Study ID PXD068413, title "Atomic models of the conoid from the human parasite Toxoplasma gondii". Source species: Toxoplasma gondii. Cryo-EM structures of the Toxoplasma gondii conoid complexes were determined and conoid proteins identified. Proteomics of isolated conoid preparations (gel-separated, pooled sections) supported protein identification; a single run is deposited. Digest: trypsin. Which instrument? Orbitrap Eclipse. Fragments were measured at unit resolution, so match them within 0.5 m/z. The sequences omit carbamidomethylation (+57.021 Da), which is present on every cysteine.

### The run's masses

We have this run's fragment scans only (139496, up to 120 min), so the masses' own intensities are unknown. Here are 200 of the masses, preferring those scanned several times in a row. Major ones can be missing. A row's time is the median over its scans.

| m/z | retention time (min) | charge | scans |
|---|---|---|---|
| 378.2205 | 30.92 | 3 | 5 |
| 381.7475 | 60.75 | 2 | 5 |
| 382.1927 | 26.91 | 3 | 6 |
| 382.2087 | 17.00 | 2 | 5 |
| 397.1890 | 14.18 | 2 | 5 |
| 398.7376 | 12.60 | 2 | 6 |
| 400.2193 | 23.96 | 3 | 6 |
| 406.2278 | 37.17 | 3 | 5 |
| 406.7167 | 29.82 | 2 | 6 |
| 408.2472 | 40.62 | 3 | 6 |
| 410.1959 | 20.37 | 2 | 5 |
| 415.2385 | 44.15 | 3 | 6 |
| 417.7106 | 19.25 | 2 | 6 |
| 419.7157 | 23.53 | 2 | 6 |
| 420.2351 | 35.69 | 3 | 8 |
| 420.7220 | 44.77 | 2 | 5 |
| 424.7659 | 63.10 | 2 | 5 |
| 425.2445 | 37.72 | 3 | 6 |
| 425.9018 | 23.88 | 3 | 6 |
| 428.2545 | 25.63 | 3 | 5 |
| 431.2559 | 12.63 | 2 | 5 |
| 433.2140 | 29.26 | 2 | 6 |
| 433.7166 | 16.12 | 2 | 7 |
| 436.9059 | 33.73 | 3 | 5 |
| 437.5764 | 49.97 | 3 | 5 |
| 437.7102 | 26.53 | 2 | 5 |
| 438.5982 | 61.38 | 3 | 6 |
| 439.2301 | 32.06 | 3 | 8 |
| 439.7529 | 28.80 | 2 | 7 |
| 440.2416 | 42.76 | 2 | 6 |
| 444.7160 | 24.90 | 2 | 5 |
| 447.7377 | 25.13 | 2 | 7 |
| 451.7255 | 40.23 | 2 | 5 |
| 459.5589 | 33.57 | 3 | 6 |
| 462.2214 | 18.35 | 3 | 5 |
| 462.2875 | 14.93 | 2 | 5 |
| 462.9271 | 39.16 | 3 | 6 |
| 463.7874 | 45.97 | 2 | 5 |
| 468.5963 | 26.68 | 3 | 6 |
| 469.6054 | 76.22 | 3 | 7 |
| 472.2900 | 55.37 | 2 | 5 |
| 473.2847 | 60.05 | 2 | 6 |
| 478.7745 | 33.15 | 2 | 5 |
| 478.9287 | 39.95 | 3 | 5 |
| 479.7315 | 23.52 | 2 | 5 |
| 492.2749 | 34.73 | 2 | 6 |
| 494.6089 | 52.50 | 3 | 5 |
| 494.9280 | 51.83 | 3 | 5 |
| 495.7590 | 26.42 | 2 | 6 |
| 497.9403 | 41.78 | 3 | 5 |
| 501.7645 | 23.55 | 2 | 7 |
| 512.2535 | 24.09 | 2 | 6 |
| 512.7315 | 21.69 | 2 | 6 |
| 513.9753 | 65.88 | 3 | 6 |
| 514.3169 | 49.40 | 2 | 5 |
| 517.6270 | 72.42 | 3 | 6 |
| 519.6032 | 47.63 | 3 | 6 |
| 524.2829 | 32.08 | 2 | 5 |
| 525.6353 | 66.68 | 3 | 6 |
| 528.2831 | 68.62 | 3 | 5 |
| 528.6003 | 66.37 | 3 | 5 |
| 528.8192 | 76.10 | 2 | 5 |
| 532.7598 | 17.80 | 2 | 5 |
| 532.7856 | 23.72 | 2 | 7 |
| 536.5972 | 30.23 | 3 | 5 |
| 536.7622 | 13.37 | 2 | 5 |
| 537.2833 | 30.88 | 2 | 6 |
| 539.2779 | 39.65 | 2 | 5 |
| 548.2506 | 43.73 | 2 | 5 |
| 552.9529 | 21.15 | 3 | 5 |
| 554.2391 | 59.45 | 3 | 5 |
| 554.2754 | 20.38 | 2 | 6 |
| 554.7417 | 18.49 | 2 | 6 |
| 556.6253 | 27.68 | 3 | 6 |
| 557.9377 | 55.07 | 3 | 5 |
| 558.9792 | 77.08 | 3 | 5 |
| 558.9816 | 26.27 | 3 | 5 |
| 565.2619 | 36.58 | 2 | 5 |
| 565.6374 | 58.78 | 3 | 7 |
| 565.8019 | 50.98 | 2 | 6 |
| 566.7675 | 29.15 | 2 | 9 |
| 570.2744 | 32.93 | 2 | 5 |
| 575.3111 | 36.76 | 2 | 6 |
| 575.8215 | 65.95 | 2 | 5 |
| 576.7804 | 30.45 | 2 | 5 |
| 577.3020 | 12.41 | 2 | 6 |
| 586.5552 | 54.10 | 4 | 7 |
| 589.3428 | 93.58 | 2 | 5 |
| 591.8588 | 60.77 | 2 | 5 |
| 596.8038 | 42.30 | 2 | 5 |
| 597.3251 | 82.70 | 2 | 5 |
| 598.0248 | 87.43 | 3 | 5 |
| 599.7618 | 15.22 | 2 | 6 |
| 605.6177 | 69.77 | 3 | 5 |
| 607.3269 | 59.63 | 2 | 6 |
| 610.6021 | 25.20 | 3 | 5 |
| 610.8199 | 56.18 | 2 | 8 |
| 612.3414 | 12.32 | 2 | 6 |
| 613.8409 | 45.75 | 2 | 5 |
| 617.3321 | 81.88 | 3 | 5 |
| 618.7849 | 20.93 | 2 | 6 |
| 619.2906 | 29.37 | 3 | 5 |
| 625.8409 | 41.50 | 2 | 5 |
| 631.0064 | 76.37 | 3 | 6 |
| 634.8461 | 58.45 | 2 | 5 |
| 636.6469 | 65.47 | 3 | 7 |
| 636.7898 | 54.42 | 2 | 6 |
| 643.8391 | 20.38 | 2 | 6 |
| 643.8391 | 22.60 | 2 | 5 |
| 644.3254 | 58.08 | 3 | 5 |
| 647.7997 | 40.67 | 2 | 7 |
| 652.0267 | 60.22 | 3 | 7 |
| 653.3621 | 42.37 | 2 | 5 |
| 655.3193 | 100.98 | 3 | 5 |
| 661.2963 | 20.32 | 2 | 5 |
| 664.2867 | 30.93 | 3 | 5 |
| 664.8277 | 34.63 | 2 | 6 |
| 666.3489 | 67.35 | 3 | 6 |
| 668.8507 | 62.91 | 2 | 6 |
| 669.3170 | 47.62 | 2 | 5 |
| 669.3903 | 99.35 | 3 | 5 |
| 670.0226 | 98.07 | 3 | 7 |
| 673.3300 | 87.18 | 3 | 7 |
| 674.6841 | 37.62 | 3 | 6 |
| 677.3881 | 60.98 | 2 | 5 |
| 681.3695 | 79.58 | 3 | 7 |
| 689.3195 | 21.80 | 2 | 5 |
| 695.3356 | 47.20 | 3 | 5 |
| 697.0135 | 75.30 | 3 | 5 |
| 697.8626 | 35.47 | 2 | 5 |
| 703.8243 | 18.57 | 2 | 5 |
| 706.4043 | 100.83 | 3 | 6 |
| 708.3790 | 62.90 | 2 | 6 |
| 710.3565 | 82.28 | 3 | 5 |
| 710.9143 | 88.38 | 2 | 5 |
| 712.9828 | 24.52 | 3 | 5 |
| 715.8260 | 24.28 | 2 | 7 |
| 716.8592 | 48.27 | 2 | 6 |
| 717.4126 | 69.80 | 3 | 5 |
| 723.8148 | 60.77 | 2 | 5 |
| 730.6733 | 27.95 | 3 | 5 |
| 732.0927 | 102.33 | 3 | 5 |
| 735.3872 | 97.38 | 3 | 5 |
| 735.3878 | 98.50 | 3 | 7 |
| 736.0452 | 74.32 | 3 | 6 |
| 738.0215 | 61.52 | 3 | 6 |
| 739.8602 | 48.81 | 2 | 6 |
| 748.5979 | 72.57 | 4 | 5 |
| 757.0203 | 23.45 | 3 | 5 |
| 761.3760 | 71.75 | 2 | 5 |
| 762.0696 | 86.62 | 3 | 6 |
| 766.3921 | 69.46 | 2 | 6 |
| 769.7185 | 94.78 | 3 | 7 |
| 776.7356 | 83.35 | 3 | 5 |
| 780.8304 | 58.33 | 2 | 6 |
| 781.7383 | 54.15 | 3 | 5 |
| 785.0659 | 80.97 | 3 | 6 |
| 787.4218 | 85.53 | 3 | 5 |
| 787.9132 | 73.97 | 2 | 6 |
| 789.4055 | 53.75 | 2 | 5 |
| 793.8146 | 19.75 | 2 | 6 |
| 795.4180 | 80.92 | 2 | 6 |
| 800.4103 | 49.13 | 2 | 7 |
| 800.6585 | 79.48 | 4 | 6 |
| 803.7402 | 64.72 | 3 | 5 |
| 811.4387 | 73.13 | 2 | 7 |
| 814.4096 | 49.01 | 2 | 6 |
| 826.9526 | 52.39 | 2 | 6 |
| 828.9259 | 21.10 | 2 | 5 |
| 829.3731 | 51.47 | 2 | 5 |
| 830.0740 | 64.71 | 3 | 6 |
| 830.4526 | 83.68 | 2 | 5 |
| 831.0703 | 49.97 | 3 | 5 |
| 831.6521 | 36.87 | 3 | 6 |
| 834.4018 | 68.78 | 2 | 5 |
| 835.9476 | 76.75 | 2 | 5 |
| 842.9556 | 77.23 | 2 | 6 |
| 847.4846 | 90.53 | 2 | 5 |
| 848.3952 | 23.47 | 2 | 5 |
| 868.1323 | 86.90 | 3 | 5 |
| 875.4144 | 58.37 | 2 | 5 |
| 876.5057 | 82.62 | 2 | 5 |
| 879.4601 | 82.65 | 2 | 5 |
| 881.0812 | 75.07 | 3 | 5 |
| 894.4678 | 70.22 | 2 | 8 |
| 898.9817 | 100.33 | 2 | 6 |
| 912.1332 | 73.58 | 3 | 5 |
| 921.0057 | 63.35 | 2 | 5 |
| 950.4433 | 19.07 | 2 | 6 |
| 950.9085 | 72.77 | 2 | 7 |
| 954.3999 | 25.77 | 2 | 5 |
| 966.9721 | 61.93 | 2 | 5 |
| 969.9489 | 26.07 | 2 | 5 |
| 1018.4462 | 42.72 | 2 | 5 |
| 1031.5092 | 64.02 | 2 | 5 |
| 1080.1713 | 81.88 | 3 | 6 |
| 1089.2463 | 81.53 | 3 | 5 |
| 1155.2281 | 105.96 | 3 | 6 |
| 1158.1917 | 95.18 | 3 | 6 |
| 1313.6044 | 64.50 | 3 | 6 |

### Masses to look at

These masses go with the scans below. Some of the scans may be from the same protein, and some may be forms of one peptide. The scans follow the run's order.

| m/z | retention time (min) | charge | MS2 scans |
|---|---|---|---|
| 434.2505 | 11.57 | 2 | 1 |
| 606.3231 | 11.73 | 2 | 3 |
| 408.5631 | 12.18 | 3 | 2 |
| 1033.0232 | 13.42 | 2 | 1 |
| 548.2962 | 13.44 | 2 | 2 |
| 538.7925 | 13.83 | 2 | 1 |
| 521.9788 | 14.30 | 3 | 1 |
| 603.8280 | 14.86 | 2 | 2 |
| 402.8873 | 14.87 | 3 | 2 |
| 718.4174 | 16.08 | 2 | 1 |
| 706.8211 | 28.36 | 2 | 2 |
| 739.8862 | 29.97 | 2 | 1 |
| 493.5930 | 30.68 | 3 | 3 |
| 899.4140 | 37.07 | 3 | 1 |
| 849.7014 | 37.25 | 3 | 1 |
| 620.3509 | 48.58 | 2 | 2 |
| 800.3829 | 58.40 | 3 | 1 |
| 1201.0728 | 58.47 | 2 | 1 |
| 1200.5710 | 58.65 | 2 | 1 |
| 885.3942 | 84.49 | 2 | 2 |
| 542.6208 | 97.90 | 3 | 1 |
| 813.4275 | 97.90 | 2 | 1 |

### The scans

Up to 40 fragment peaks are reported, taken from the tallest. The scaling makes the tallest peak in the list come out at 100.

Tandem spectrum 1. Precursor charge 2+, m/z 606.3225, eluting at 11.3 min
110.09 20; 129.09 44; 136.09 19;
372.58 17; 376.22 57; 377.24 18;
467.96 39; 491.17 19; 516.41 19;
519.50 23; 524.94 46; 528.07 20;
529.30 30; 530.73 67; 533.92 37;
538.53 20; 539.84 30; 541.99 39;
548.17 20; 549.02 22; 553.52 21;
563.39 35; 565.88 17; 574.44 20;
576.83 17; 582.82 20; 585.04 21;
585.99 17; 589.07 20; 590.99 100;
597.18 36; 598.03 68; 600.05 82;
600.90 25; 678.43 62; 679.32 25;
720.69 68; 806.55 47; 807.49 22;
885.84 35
Annotated peaks: y5 (563.39), y6 (678.43), y7 (806.55), y8++ (467.96), y9++ (524.94), b9++ (519.50), b4-H2O (516.41), p-H2O++ (597.18), y6 M+1 (679.32), y7 M+1 (807.49)
Plausible peptides:
1. YNKKDTLSSR 0.99
Source protein: Histone H2B (TGME49_305160, A0A125YHE2)

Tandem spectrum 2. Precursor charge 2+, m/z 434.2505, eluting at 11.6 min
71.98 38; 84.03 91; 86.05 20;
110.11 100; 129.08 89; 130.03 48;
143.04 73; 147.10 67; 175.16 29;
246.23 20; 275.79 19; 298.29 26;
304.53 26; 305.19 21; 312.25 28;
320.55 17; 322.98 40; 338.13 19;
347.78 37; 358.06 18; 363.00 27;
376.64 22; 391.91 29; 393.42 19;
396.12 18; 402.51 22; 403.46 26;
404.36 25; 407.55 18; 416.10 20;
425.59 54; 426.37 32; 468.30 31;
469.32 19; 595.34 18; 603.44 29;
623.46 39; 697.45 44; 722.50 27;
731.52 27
Annotated peaks: y1 (147.10), y3 (305.19), y4 (468.30), y6 (697.45), y1-H2O (129.08), a2 (143.04), p-H2O++ (425.59), Imm-V (71.98)
Plausible peptides:
1. AVTKYTGK 0.99
Source protein: Histone H2B (TGME49_305160, A0A125YHE2)

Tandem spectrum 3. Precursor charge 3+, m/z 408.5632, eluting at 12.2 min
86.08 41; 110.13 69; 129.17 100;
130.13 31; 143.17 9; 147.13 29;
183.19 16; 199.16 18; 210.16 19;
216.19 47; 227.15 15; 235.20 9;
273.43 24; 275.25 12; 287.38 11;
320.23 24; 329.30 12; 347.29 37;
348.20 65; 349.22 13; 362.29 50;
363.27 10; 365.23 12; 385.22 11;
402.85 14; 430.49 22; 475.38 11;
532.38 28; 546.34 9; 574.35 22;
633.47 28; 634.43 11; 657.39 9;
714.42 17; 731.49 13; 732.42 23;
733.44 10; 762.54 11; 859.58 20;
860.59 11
Annotated peaks: y1 (147.13), y2 (275.25), y3 (362.29), y4 (475.38), y5 (532.38), y6 (633.47), y7 (762.54), y8 (859.58), y8++ (430.49), b3 (365.23), b3++ (183.19), y1-H2O (129.17), b2-H2O (210.16), b3-NH3 (348.20), b5-NH3 (574.35), b5-H2O++ or y8+++ (287.38), p-H2O+++ (402.85), Imm-L/I (86.08), Imm-H (110.13), y3 M+1 (363.27), y6 M+1 (634.43), y8 M+1 (860.59)
Plausible peptides:
1. QVHPETGISKK 0.99
Source protein: Histone H2B (TGME49_305160, A0A125YHE2)

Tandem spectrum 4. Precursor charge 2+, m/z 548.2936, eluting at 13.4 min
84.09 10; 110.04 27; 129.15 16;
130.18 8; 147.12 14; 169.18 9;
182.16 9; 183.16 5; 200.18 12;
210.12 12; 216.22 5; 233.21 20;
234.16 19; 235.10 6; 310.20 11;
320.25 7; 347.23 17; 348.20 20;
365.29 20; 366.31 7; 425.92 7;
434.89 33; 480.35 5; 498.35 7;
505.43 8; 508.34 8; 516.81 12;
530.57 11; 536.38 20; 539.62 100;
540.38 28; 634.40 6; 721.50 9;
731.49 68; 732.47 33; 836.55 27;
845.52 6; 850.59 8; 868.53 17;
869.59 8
Compared with scan 3, the neutral mass is about 128.10 Da lighter. Shared peaks include scan 3's b3 and y1. Moved by the same mass: scan 3's y3 to 234.16 (y2 here), y6 to 505.43 (y5 here), y7 to 634.40 (y6 here), y8 to 731.49 (y7 here).
Annotated peaks: y1 (147.12), y2 (234.16), y5 (505.43), y6 (634.40), y7 (731.49), y8 (868.53), y8++ (434.89), b3 (365.29), y1-H2O (129.15), y2-H2O (216.22), y8-H2O++ (425.92), b2-H2O (210.12), b3-NH3 (348.20), b8-NH3 (845.52), a2 (200.18), y3 or b3-H2O (347.23), p-H2O++ (539.62), Imm-H (110.04), y7 M+1 (732.47), y8 M+1 (869.59)
Plausible peptides:
1. QVHPETGISK 0.99
Source protein: Histone H2B (TGME49_305160, A0A125YHE2)

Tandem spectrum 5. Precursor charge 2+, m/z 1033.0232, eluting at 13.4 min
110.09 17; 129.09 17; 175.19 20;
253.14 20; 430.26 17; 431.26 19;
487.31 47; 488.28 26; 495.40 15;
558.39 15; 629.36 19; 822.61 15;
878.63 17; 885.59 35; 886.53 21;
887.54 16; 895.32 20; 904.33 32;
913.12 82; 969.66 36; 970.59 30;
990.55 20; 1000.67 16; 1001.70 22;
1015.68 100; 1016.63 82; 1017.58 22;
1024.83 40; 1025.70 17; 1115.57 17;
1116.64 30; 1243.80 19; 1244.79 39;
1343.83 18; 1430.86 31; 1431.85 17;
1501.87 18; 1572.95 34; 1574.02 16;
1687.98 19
Annotated peaks: y1 (175.19), y4 (487.31), y5 (558.39), y6 (629.36), y8 (885.59), y9 (1000.67), y10 (1115.57), y11 (1243.80), b8 (822.61), Imm-H (110.09), y8 M+1 (886.53)
Plausible peptides:
1. KLHDAASVKDDQQAAPQSR 0.90
Source protein: Uncharacterized protein (TGME49_219170, S8FZH9)

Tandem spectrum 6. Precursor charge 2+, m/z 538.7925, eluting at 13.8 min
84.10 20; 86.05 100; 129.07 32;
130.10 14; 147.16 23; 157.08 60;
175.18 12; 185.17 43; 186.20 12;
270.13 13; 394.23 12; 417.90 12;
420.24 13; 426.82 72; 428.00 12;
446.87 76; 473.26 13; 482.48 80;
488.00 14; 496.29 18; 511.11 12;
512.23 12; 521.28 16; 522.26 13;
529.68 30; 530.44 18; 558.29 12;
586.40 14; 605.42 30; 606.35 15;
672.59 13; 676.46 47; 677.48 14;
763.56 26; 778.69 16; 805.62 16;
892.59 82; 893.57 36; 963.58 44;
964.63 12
Annotated peaks: y1 (147.16), y3 (420.24), y5 (605.42), y6 (676.46), y7 (805.62), y8 (892.59), y8++ (446.87), y9 (963.58), y9++ (482.48), b2 (185.17), a2 (157.08), p-H2O++ (529.68), y5 M+1 (606.35), y6 M+1 (677.48), y8 M+1 (893.57), y9 M+1 (964.63)
Plausible peptides:
1. IASEAGKLCK 0.99
Source protein: Histone H2B (TGME49_305160, A0A125YHE2)

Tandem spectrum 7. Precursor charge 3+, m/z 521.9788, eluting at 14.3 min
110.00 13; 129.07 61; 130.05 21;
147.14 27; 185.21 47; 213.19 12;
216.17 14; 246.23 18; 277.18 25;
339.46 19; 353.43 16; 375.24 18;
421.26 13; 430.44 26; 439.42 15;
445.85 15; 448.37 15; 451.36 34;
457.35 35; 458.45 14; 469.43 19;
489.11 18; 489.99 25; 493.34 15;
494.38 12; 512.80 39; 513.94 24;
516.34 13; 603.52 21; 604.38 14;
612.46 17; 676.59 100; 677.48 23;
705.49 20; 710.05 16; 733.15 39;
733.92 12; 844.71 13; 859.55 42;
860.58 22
Against scan 3, this peptide measures about 340.25 Da heavier. Recurring here: scan 3's y1, y8 and y8++. Moved by the same mass, divided by the ion's charge: scan 3's b3 to 705.49 (b6 here), b3++ to 353.43 (b6++ here).
Annotated peaks: y1 (147.14), y8 (859.55), y8++ (430.44), y11++ (612.46), y12++ (676.59), y13++ (733.15), y13+++ (489.11), b2 (213.19), b4 (469.43), b6 (705.49), b6++ (353.43), y1-H2O (129.07), y9-H2O++ (489.99), y11-H2O++ (603.52), a2 (185.21), y12+++ or b4-H2O (451.36), b8-H2O++ or y4-H2O (457.35), p-H2O+++ (516.34), Imm-H (110.00), y8 M+1 (860.58)
Plausible peptides:
1. VLKQVHPETGISKK 0.99
Source protein: Histone H2B (TGME49_305160, A0A125YHE2)

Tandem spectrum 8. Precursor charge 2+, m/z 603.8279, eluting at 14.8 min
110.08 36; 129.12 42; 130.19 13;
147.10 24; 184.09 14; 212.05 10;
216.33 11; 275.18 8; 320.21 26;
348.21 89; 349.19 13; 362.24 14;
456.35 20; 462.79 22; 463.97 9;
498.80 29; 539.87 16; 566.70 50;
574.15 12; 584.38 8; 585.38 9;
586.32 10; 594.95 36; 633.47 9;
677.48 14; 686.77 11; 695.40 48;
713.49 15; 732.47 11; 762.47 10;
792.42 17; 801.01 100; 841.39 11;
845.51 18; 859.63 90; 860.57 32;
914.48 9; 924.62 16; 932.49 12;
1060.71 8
Against scan 3, this peptide measures about 17.03 Da lighter. Recurring here: that scan's y1, y2, y3, y6, y7 and y8. Shifted by that mass: that scan's b3 to 348.21.
Annotated peaks: y1 (147.10), y2 (275.18), y3 (362.24), y6 (633.47), y7 (762.47), y8 (859.63), y9++ (498.80), b3 (348.21), b5 (574.15), b7 (732.47), b8 (845.51), b9 (932.49), b10 (1060.71), y1-H2O (129.12), b9-H2O (914.48), a3 (320.21), p-H2O++ (594.95), Imm-H (110.08), y8 M+1 (860.57)
Plausible peptides:
1. (-17.03)-QVHPETGISKK 0.99
Source protein: Histone H2B (TGME49_305160, A0A125YHE2)

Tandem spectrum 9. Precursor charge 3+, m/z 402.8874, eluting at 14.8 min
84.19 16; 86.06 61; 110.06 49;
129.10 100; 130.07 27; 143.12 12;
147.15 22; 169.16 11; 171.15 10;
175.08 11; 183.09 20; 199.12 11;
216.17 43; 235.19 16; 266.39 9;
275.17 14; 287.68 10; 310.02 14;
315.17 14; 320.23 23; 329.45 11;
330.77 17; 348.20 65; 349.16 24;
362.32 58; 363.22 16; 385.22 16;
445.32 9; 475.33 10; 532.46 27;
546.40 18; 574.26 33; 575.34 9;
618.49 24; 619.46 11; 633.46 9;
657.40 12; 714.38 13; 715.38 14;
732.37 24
Same neutral mass as scan 8, in a different charge state and at about the same time. The peaks in common include scan 8's b3, b5, b7, y1, y2, y3 and y6.
Annotated peaks: y1 (147.15), y2 (275.17), y3 (362.32), y4 (475.33), y5 (532.46), y6 (633.46), b3 (348.20), b4 (445.32), b5 (574.26), b5++ (287.68), b7 (732.37), y1-H2O (129.10), b7-H2O (714.38), a2 (183.09), a3 (320.23), Imm-L/I (86.06), Imm-H (110.06), y3 M+1 (363.22), b5 M+1 (575.34)
Plausible peptides:
1. (-17.03)-QVHPETGISKK 0.99
Source protein: Histone H2B (TGME49_305160, A0A125YHE2)

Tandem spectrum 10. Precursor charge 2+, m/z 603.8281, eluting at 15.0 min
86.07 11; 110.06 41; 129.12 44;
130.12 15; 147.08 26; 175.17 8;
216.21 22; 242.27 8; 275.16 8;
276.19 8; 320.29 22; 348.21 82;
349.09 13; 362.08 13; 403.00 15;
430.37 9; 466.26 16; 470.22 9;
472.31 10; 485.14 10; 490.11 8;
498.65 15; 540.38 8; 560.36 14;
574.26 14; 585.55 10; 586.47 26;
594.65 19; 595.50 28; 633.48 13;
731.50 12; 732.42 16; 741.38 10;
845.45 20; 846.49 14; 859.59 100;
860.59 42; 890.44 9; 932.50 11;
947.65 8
Same precursor as scan 8 and at about the same time. Recurring here: scan 8's b5, b7, b8, b9, y1, y2, y6 and y8.
Annotated peaks: y1 (147.08), y2 (275.16), y6 (633.48), y8 (859.59), y8++ (430.37), b3 (348.21), b5 (574.26), b7 (732.42), b8 (845.45), b9 (932.50), y1-H2O (129.12), a3 (320.29), Imm-L/I (86.07), Imm-H (110.06), b8 M+1 (846.49), y8 M+1 (860.59)
Plausible peptides:
1. (-17.03)-QVHPETGISKK 0.99
Source protein: Histone H2B (TGME49_305160, A0A125YHE2)

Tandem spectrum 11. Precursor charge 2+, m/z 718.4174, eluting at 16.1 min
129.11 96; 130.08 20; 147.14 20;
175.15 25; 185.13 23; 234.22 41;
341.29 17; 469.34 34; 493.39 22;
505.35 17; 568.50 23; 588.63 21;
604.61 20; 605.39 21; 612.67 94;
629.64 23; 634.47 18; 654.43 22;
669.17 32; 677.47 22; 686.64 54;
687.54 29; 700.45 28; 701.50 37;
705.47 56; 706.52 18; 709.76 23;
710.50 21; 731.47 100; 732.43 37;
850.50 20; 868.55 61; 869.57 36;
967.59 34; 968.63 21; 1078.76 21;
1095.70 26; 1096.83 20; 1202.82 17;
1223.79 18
Against scan 7, the neutral mass is about 128.09 Da lighter. Recurring here: that scan's b4, b6 and y1. Shifted by that mass, divided by the ion's charge: scan 7's y8 to 731.47 (y7 here), y12++ to 612.67 (y11++ here), y13++ to 669.17 (y12++ here).
Annotated peaks: y1 (147.14), y2 (234.22), y5 (505.35), y6 (634.47), y7 (731.47), y8 (868.55), y9 (967.59), y10 (1095.70), y11 (1223.79), y11++ (612.67), y12++ (669.17), b3 (341.29), b4 (469.34), b5 (568.50), b6 (705.47), b11 (1202.82), y1-H2O (129.11), y8-H2O (850.50), a2 (185.13), a6 (677.47), p-H2O++ (709.76), b6 M+1 (706.52), y7 M+1 (732.43), y8 M+1 (869.57), y9 M+1 (968.63), y10 M+1 (1096.83)
Plausible peptides:
1. VLKQVHPETGISK 0.99
Source protein: Histone H2B (TGME49_305160, A0A125YHE2)

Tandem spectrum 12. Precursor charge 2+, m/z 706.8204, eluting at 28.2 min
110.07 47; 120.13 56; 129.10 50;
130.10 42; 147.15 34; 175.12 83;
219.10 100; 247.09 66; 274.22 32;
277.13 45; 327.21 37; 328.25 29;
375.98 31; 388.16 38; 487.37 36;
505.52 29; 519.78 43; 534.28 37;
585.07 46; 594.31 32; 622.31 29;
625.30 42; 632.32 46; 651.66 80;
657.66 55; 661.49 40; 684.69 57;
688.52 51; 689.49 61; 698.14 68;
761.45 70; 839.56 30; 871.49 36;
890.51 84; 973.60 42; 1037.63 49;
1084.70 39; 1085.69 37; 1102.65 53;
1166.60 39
Annotated peaks: y1 (175.12), y2 (274.22), y5 (632.32), y6 (761.45), y7 (890.51), y8 (1037.63), y9 (1166.60), y10++ (657.66), b2 (247.09), b4-H2O (505.52), a2 (219.10), p-H2O++ (698.14), Imm-F (120.13)
Plausible peptides:
1. VFEM(+15.99)EEQTEVR 0.99
Source protein: Transmembrane protein (TGME49_259700, A0A125YV91)

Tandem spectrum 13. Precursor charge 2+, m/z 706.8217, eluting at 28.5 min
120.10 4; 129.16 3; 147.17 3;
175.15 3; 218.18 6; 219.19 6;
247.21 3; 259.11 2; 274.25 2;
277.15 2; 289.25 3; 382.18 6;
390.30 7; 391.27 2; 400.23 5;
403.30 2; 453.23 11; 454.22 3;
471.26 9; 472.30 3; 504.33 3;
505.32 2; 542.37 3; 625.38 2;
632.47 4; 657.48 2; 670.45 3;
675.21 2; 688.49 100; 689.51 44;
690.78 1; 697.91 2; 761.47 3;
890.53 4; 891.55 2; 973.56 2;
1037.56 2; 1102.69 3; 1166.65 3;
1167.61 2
The same precursor as scan 12 and at about the same time. The peaks in common include scan 12's y1, y2, y5, y6, y7, y8, y9 and y10++.
Annotated peaks: y1 (175.15), y2 (274.25), y3 (403.30), y4 (504.33), y5 (632.47), y6 (761.47), y7 (890.53), y8 (1037.56), y9 (1166.65), y10++ (657.48), b2 (247.21), a2 (219.19), Imm-F (120.10), y9 M+1 (1167.61)
Plausible peptides:
1. VFEM(+15.99)EEQTEVR 0.90
Source protein: Transmembrane protein (TGME49_259700, A0A125YV91)

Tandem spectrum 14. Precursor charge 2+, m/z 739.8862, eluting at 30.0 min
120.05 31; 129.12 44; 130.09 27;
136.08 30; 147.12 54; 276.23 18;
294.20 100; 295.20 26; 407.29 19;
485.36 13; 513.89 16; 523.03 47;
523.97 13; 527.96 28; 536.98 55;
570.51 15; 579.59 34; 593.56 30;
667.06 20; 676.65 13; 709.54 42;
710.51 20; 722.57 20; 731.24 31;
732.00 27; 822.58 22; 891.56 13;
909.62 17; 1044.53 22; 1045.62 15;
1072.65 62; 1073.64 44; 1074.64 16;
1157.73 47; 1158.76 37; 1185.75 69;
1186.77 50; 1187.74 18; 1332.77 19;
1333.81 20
Annotated peaks: y1 (147.12), y2 (294.20), y3 (407.29), y4 (570.51), b4 (485.36), b7 (822.58), b8 (909.62), b9 (1072.65), b9++ (536.98), b10 (1185.75), b10++ (593.56), b11 (1332.77), y1-H2O (129.12), y2-H2O (276.23), y11-NH3 (1333.81), b8-H2O (891.56), a9 (1044.53), b11++ or y11-H2O++ (667.06), p-H2O++ (731.24), Imm-F (120.05), Imm-Y (136.08), b9 M+1 (1073.64), b10 M+1 (1186.77)
Plausible peptides:
1. KRAESYSSYIFK 0.99
Source protein: Histone H2B (TGME49_305160, A0A125YHE2)

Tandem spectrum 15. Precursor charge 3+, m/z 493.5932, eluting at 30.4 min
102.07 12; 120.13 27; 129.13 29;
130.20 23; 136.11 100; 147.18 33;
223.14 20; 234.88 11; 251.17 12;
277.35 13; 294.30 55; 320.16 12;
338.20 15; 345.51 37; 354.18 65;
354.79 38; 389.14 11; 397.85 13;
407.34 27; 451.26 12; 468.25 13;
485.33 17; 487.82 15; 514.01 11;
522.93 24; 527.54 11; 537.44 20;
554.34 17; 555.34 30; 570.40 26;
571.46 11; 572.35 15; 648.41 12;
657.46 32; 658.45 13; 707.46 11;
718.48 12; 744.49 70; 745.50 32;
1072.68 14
The same neutral mass as scan 14, in a different charge state and at about the same time. The peaks in common include scan 14's b4, b9, y1, y2, y3 and y4.
Annotated peaks: y1 (147.18), y2 (294.30), y3 (407.34), y4 (570.40), y5 (657.46), y6 (744.49), y11+++ (451.26), b4 (485.33), b5 (572.35), b9 (1072.68), y1-H2O (129.13), b3-H2O (338.20), b4-NH3 (468.25), b5-H2O (554.34), b5-NH3 (555.34), p-H2O+++ (487.82), Imm-F (120.13), Imm-Y (136.11), y4 M+1 (571.46), y5 M+1 (658.45), y6 M+1 (745.50)
Plausible peptides:
1. KRAESYSSYIFK 0.99
Source protein: Histone H2B (TGME49_305160, A0A125YHE2)

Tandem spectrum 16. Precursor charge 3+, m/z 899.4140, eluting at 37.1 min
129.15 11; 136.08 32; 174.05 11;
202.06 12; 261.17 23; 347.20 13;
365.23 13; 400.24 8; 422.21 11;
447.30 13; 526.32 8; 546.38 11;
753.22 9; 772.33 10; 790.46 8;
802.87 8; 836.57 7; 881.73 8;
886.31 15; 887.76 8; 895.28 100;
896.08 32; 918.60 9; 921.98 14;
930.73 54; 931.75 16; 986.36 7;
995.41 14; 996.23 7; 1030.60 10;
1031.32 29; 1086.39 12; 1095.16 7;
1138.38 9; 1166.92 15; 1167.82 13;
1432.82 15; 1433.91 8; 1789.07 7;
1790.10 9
Annotated peaks: y2 (261.17), y4 (447.30), y5 (546.38), y7 (790.46), y8 (918.60), y13 (1432.82), y15++ (802.87), y17 (1789.07), y17++ (895.28), y18++ (930.73), y19++ (995.41), y20++ (1030.60), y22++ (1138.38), y23++ (1166.92), b2 (202.06), b3 (365.23), b4 (422.21), y1-H2O (129.15), y22-H2O+++ (753.22), b3-H2O (347.20), a2 (174.05), y7-H2O or y23-H2O+++ (772.33), y17-H2O++ or y17-NH3++ (886.31), Imm-Y (136.08), y13 M+1 (1433.91), y17 M+1 (1790.10)
Plausible peptides:
1. NSYGSQAEAPSTAGEDNVKEDVSVNK 0.99
Source protein: Uncharacterized protein (TGME49_219170, S8FZH9)

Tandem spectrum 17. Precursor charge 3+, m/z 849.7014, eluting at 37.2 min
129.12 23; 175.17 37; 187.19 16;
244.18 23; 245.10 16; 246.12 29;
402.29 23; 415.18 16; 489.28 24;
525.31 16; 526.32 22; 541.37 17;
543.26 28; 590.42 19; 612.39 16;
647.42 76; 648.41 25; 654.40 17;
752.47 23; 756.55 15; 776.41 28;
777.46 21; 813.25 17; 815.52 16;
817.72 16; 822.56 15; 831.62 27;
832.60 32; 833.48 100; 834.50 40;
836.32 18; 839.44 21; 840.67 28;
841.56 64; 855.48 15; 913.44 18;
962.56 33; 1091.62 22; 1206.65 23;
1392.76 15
Annotated peaks: no ion series assigned
Plausible peptides: no peptide assigned

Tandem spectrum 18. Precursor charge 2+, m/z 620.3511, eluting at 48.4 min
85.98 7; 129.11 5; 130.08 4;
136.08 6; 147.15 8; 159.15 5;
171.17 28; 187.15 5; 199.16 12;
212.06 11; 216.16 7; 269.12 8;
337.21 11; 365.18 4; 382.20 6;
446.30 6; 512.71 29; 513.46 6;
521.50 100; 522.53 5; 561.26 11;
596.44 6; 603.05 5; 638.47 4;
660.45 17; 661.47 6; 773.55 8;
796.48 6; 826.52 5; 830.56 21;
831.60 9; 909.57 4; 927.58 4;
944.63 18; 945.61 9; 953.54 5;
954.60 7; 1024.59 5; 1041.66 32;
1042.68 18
Annotated peaks: y1 (147.15), y4 (446.30), y5 (561.26), y6 (660.45), y7 (773.55), y8 (830.56), y9 (944.63), y10 (1041.66), y10++ (521.50), b2 (199.16), y1-H2O (129.11), y9-NH3 (927.58), y10-NH3 (1024.59), a2 (171.17), y8 M+1 (831.60), y9 M+1 (945.61), y10 M+1 (1042.68)
Plausible peptides:
1. VVPNGLVDEAVK 0.99
Source protein: Uncharacterized protein (TGME49_219170, S8FZH9)

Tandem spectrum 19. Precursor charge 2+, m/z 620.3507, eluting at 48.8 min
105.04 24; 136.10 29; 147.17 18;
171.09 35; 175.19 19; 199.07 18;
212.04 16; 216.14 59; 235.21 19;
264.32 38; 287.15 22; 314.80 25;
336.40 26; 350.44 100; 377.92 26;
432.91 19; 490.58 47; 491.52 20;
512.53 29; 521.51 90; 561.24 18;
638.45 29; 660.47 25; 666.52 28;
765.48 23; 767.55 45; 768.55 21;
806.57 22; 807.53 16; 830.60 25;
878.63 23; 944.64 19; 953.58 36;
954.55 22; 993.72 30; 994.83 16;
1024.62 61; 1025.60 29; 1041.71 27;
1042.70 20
Same precursor as scan 18 and at about the same time. Recurring here: that scan's b2, y1, y5, y6, y8, y9, y10 and y10++.
Annotated peaks: y1 (147.17), y5 (561.24), y6 (660.47), y8 (830.60), y9 (944.64), y10 (1041.71), y10++ (521.51), b2 (199.07), y10-NH3 (1024.62), a2 (171.09), y10-NH3 M+1 (1025.60), y10 M+1 (1042.70)
Plausible peptides:
1. VVPNGLVDEAVK 0.99
Source protein: Uncharacterized protein (TGME49_219170, S8FZH9)

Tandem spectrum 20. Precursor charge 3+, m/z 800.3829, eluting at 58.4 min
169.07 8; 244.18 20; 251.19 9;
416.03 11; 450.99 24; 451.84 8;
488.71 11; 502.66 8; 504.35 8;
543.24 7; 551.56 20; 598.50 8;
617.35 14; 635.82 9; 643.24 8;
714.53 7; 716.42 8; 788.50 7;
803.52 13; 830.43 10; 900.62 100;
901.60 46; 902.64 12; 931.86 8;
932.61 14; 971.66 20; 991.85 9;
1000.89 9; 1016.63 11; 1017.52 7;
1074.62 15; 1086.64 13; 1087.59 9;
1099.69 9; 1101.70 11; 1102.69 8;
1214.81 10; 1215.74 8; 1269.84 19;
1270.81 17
Annotated peaks: y4 (504.35), y5 (617.35), y6 (716.42), y7 (803.52), y8 (900.62), y8++ (450.99), y9 (971.66), y10 (1099.69), y11 (1214.81), b7 (643.24), b8 (714.53), b11 (1086.64), y8 M+1 (901.60), b11 M+1 (1087.59), y11 M+1 (1215.74)
Plausible peptides:
1. AVDQGTAADEQVDQAPSVLAEER 0.99
Source protein: Uncharacterized protein (TGME49_219170, S8FZH9)

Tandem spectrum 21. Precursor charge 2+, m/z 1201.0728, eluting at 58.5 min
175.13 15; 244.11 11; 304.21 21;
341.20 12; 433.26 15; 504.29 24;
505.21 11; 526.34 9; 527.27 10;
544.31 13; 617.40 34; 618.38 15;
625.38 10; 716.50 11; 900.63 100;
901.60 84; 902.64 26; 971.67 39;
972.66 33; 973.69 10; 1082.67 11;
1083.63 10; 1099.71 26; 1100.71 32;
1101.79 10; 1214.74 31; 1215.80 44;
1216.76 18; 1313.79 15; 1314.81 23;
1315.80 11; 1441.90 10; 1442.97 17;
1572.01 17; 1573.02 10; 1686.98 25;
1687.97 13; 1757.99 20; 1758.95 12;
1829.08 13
Annotated peaks: y1 (175.13), y2 (304.21), y3 (433.26), y4 (504.29), y5 (617.40), y6 (716.50), y8 (900.63), y9 (971.67), y10 (1099.71), y11 (1214.74), y12 (1313.79), y13 (1441.90), y10-NH3 (1082.67), b7-H2O (625.38), a6 (544.31), y4 M+1 (505.21), y5 M+1 (618.38)
Plausible peptides:
1. AVDQGTAADEQVDQAPSVLAEER selected as M+2 0.65
2. AVDQGTAADEQ(+0.98)VDQAPSVLAEER selected as M+1 0.20
3. AVDQGTAADEQVDQ(+0.98)APSVLAEER selected as M+1 0.15
Source protein: Uncharacterized protein (TGME49_219170, S8FZH9)

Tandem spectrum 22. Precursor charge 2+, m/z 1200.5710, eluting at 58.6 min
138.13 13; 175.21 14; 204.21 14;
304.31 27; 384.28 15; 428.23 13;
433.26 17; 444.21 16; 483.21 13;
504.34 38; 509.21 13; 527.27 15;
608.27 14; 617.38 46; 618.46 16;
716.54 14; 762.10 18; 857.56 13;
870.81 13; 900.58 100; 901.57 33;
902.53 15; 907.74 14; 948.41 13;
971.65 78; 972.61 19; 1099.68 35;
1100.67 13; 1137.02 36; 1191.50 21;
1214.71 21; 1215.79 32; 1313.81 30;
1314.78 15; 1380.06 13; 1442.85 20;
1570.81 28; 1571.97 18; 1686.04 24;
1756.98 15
Annotated peaks: y1 (175.21), y2 (304.31), y3 (433.26), y4 (504.34), y5 (617.38), y6 (716.54), y8 (900.58), y9 (971.65), y10 (1099.68), y11 (1214.71), y11++ (608.27), y12 (1313.81), y14 (1570.81), y15 (1686.04), y16 (1756.98), p-H2O++ (1191.50), y5 M+1 (618.46), y8 M+1 (901.57), y9 M+1 (972.61), y10 M+1 (1100.67), y12 M+1 (1314.78), y14 M+1 (1571.97)
Plausible peptides:
1. AVDQGTAADEQVDQAPSVLAEER selected as M+1 0.99
Source protein: Uncharacterized protein (TGME49_219170, S8FZH9)

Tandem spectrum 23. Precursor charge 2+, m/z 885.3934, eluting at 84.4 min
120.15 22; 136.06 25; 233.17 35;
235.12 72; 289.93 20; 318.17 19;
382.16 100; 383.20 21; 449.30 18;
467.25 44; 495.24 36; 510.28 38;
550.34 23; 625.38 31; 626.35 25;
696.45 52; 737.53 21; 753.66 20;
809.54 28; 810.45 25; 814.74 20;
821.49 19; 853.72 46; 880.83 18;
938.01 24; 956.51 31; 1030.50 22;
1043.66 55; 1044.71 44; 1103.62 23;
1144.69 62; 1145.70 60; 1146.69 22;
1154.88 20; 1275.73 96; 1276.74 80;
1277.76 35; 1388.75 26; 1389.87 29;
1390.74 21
Annotated peaks: y4 (510.28), y5 (625.38), y6 (696.45), y7 (809.54), y8 (956.51), y9 (1043.66), y10 (1144.69), y11 (1275.73), y12 (1388.75), b2 (235.12), b3 (382.16), b4 (495.24), b5 (626.35), Imm-F (120.15), b3 M+1 (383.20), y9 M+1 (1044.71), y11 M+1 (1276.74)
Plausible peptides:
1. SM(+15.99)M(+15.99)IMTSFIADTFDK 0.99
Source protein: Histone H2B (TGME49_305160, A0A125YHE2)

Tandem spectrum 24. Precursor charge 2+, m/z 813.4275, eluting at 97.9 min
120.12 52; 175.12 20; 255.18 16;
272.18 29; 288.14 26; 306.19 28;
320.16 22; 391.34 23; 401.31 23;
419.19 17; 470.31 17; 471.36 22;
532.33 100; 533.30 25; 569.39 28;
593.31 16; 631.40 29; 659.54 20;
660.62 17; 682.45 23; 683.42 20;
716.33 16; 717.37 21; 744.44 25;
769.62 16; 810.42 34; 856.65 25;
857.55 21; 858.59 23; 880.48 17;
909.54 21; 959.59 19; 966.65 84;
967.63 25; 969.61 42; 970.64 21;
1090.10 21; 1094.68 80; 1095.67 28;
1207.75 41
Annotated peaks: y1 (175.12), y6 (810.42), y7 (909.54), y8 (966.65), y9 (1094.68), y10 (1207.75), b3 (306.19), b4 (419.19), b5 (532.33), b7 (717.37), b3-H2O (288.14), b4-H2O (401.31), a4 (391.34), Imm-F (120.12), b5 M+1 (533.30), y8 M+1 (967.63), y9 M+1 (1095.67)
Plausible peptides:
1. AFSLIQGVFQCISR 0.99
Source protein: Uncharacterized protein (TGME49_219170, S8FZH9)

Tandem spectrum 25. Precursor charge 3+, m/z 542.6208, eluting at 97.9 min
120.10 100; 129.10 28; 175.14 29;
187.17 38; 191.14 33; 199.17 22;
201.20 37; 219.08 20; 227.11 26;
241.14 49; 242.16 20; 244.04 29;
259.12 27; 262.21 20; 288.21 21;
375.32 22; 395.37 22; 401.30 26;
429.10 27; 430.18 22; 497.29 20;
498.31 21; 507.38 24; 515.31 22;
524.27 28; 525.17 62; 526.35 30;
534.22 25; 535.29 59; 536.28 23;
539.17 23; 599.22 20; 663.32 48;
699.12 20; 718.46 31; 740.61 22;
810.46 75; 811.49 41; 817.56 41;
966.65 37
The same neutral mass as scan 24, at another charge and at about the same time. Recurring here: scan 24's y1, y6 and y8.
Annotated peaks: y1 (175.14), y2 (262.21), y3 (375.32), y4 (535.29), y5 (663.32), y6 (810.46), y8 (966.65), b2 (219.08), b3-H2O (288.21), b4-H2O (401.30), a2 (191.14), Imm-F (120.10), y4 M+1 (536.28), y6 M+1 (811.49)
Plausible peptides:
1. AFSLIQGVFQCISR 0.99
Source protein: Uncharacterized protein (TGME49_219170, S8FZH9)

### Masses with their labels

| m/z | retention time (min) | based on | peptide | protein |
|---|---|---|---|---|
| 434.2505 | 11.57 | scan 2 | AVTKYTGK | Histone H2B (A0A125YHE2) |
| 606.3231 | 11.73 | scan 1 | YNKKDTLSSR | Histone H2B (A0A125YHE2) |
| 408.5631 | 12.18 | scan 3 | QVHPETGISKK | Histone H2B (A0A125YHE2) |
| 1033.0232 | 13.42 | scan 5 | KLHDAASVKDDQQAAPQSR | Uncharacterized protein (S8FZH9) |
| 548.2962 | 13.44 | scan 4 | QVHPETGISK | Histone H2B (A0A125YHE2) |
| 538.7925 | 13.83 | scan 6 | IASEAGKLCK | Histone H2B (A0A125YHE2) |
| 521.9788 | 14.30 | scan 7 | VLKQVHPETGISKK | Histone H2B (A0A125YHE2) |
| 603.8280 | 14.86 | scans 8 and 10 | (-17.03)-QVHPETGISKK | Histone H2B (A0A125YHE2) |
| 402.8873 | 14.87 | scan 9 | (-17.03)-QVHPETGISKK | Histone H2B (A0A125YHE2) |
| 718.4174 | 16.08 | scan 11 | VLKQVHPETGISK | Histone H2B (A0A125YHE2) |
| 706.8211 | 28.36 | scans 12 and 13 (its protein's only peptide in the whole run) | VFEM(+15.99)EEQTEVR | Transmembrane protein (A0A125YV91) (rests on one peptide) |
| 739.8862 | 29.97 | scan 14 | KRAESYSSYIFK | Histone H2B (A0A125YHE2) |
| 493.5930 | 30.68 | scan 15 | KRAESYSSYIFK | Histone H2B (A0A125YHE2) |
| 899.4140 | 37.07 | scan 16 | NSYGSQAEAPSTAGEDNVKEDVSVNK | Uncharacterized protein (S8FZH9) |
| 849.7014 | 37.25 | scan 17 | no label | - |
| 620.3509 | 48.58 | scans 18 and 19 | VVPNGLVDEAVK | Uncharacterized protein (S8FZH9) |
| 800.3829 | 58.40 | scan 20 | AVDQGTAADEQVDQAPSVLAEER | Uncharacterized protein (S8FZH9) |
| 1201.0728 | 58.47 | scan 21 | AVDQGTAADEQVDQAPSVLAEER selected as M+2 (uncertain) | Uncharacterized protein (S8FZH9) |
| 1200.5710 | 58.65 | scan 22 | AVDQGTAADEQVDQAPSVLAEER selected as M+1 | Uncharacterized protein (S8FZH9) |
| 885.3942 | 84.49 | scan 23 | SM(+15.99)M(+15.99)IMTSFIADTFDK | Histone H2B (A0A125YHE2) |
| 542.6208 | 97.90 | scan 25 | AFSLIQGVFQCISR | Uncharacterized protein (S8FZH9) |
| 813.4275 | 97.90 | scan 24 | AFSLIQGVFQCISR | Uncharacterized protein (S8FZH9) |

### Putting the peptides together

- Scans 1, 2, 3, 4, 6, 7, 8, 9, 10, 11, 14, 15 and 23: 9 peptides of Histone H2B (TGME49_305160, A0A125YHE2). These scans cover residues 24-84 and 109-116 of its 116 residues.
- Scans 5, 16, 18, 19, 20, 21, 22, 24 and 25: 5 peptides of Uncharacterized protein (TGME49_219170, S8FZH9). These scans cover residues 8-30, 41-66, 132-150, 172-185 and 267-278 of its 305 residues.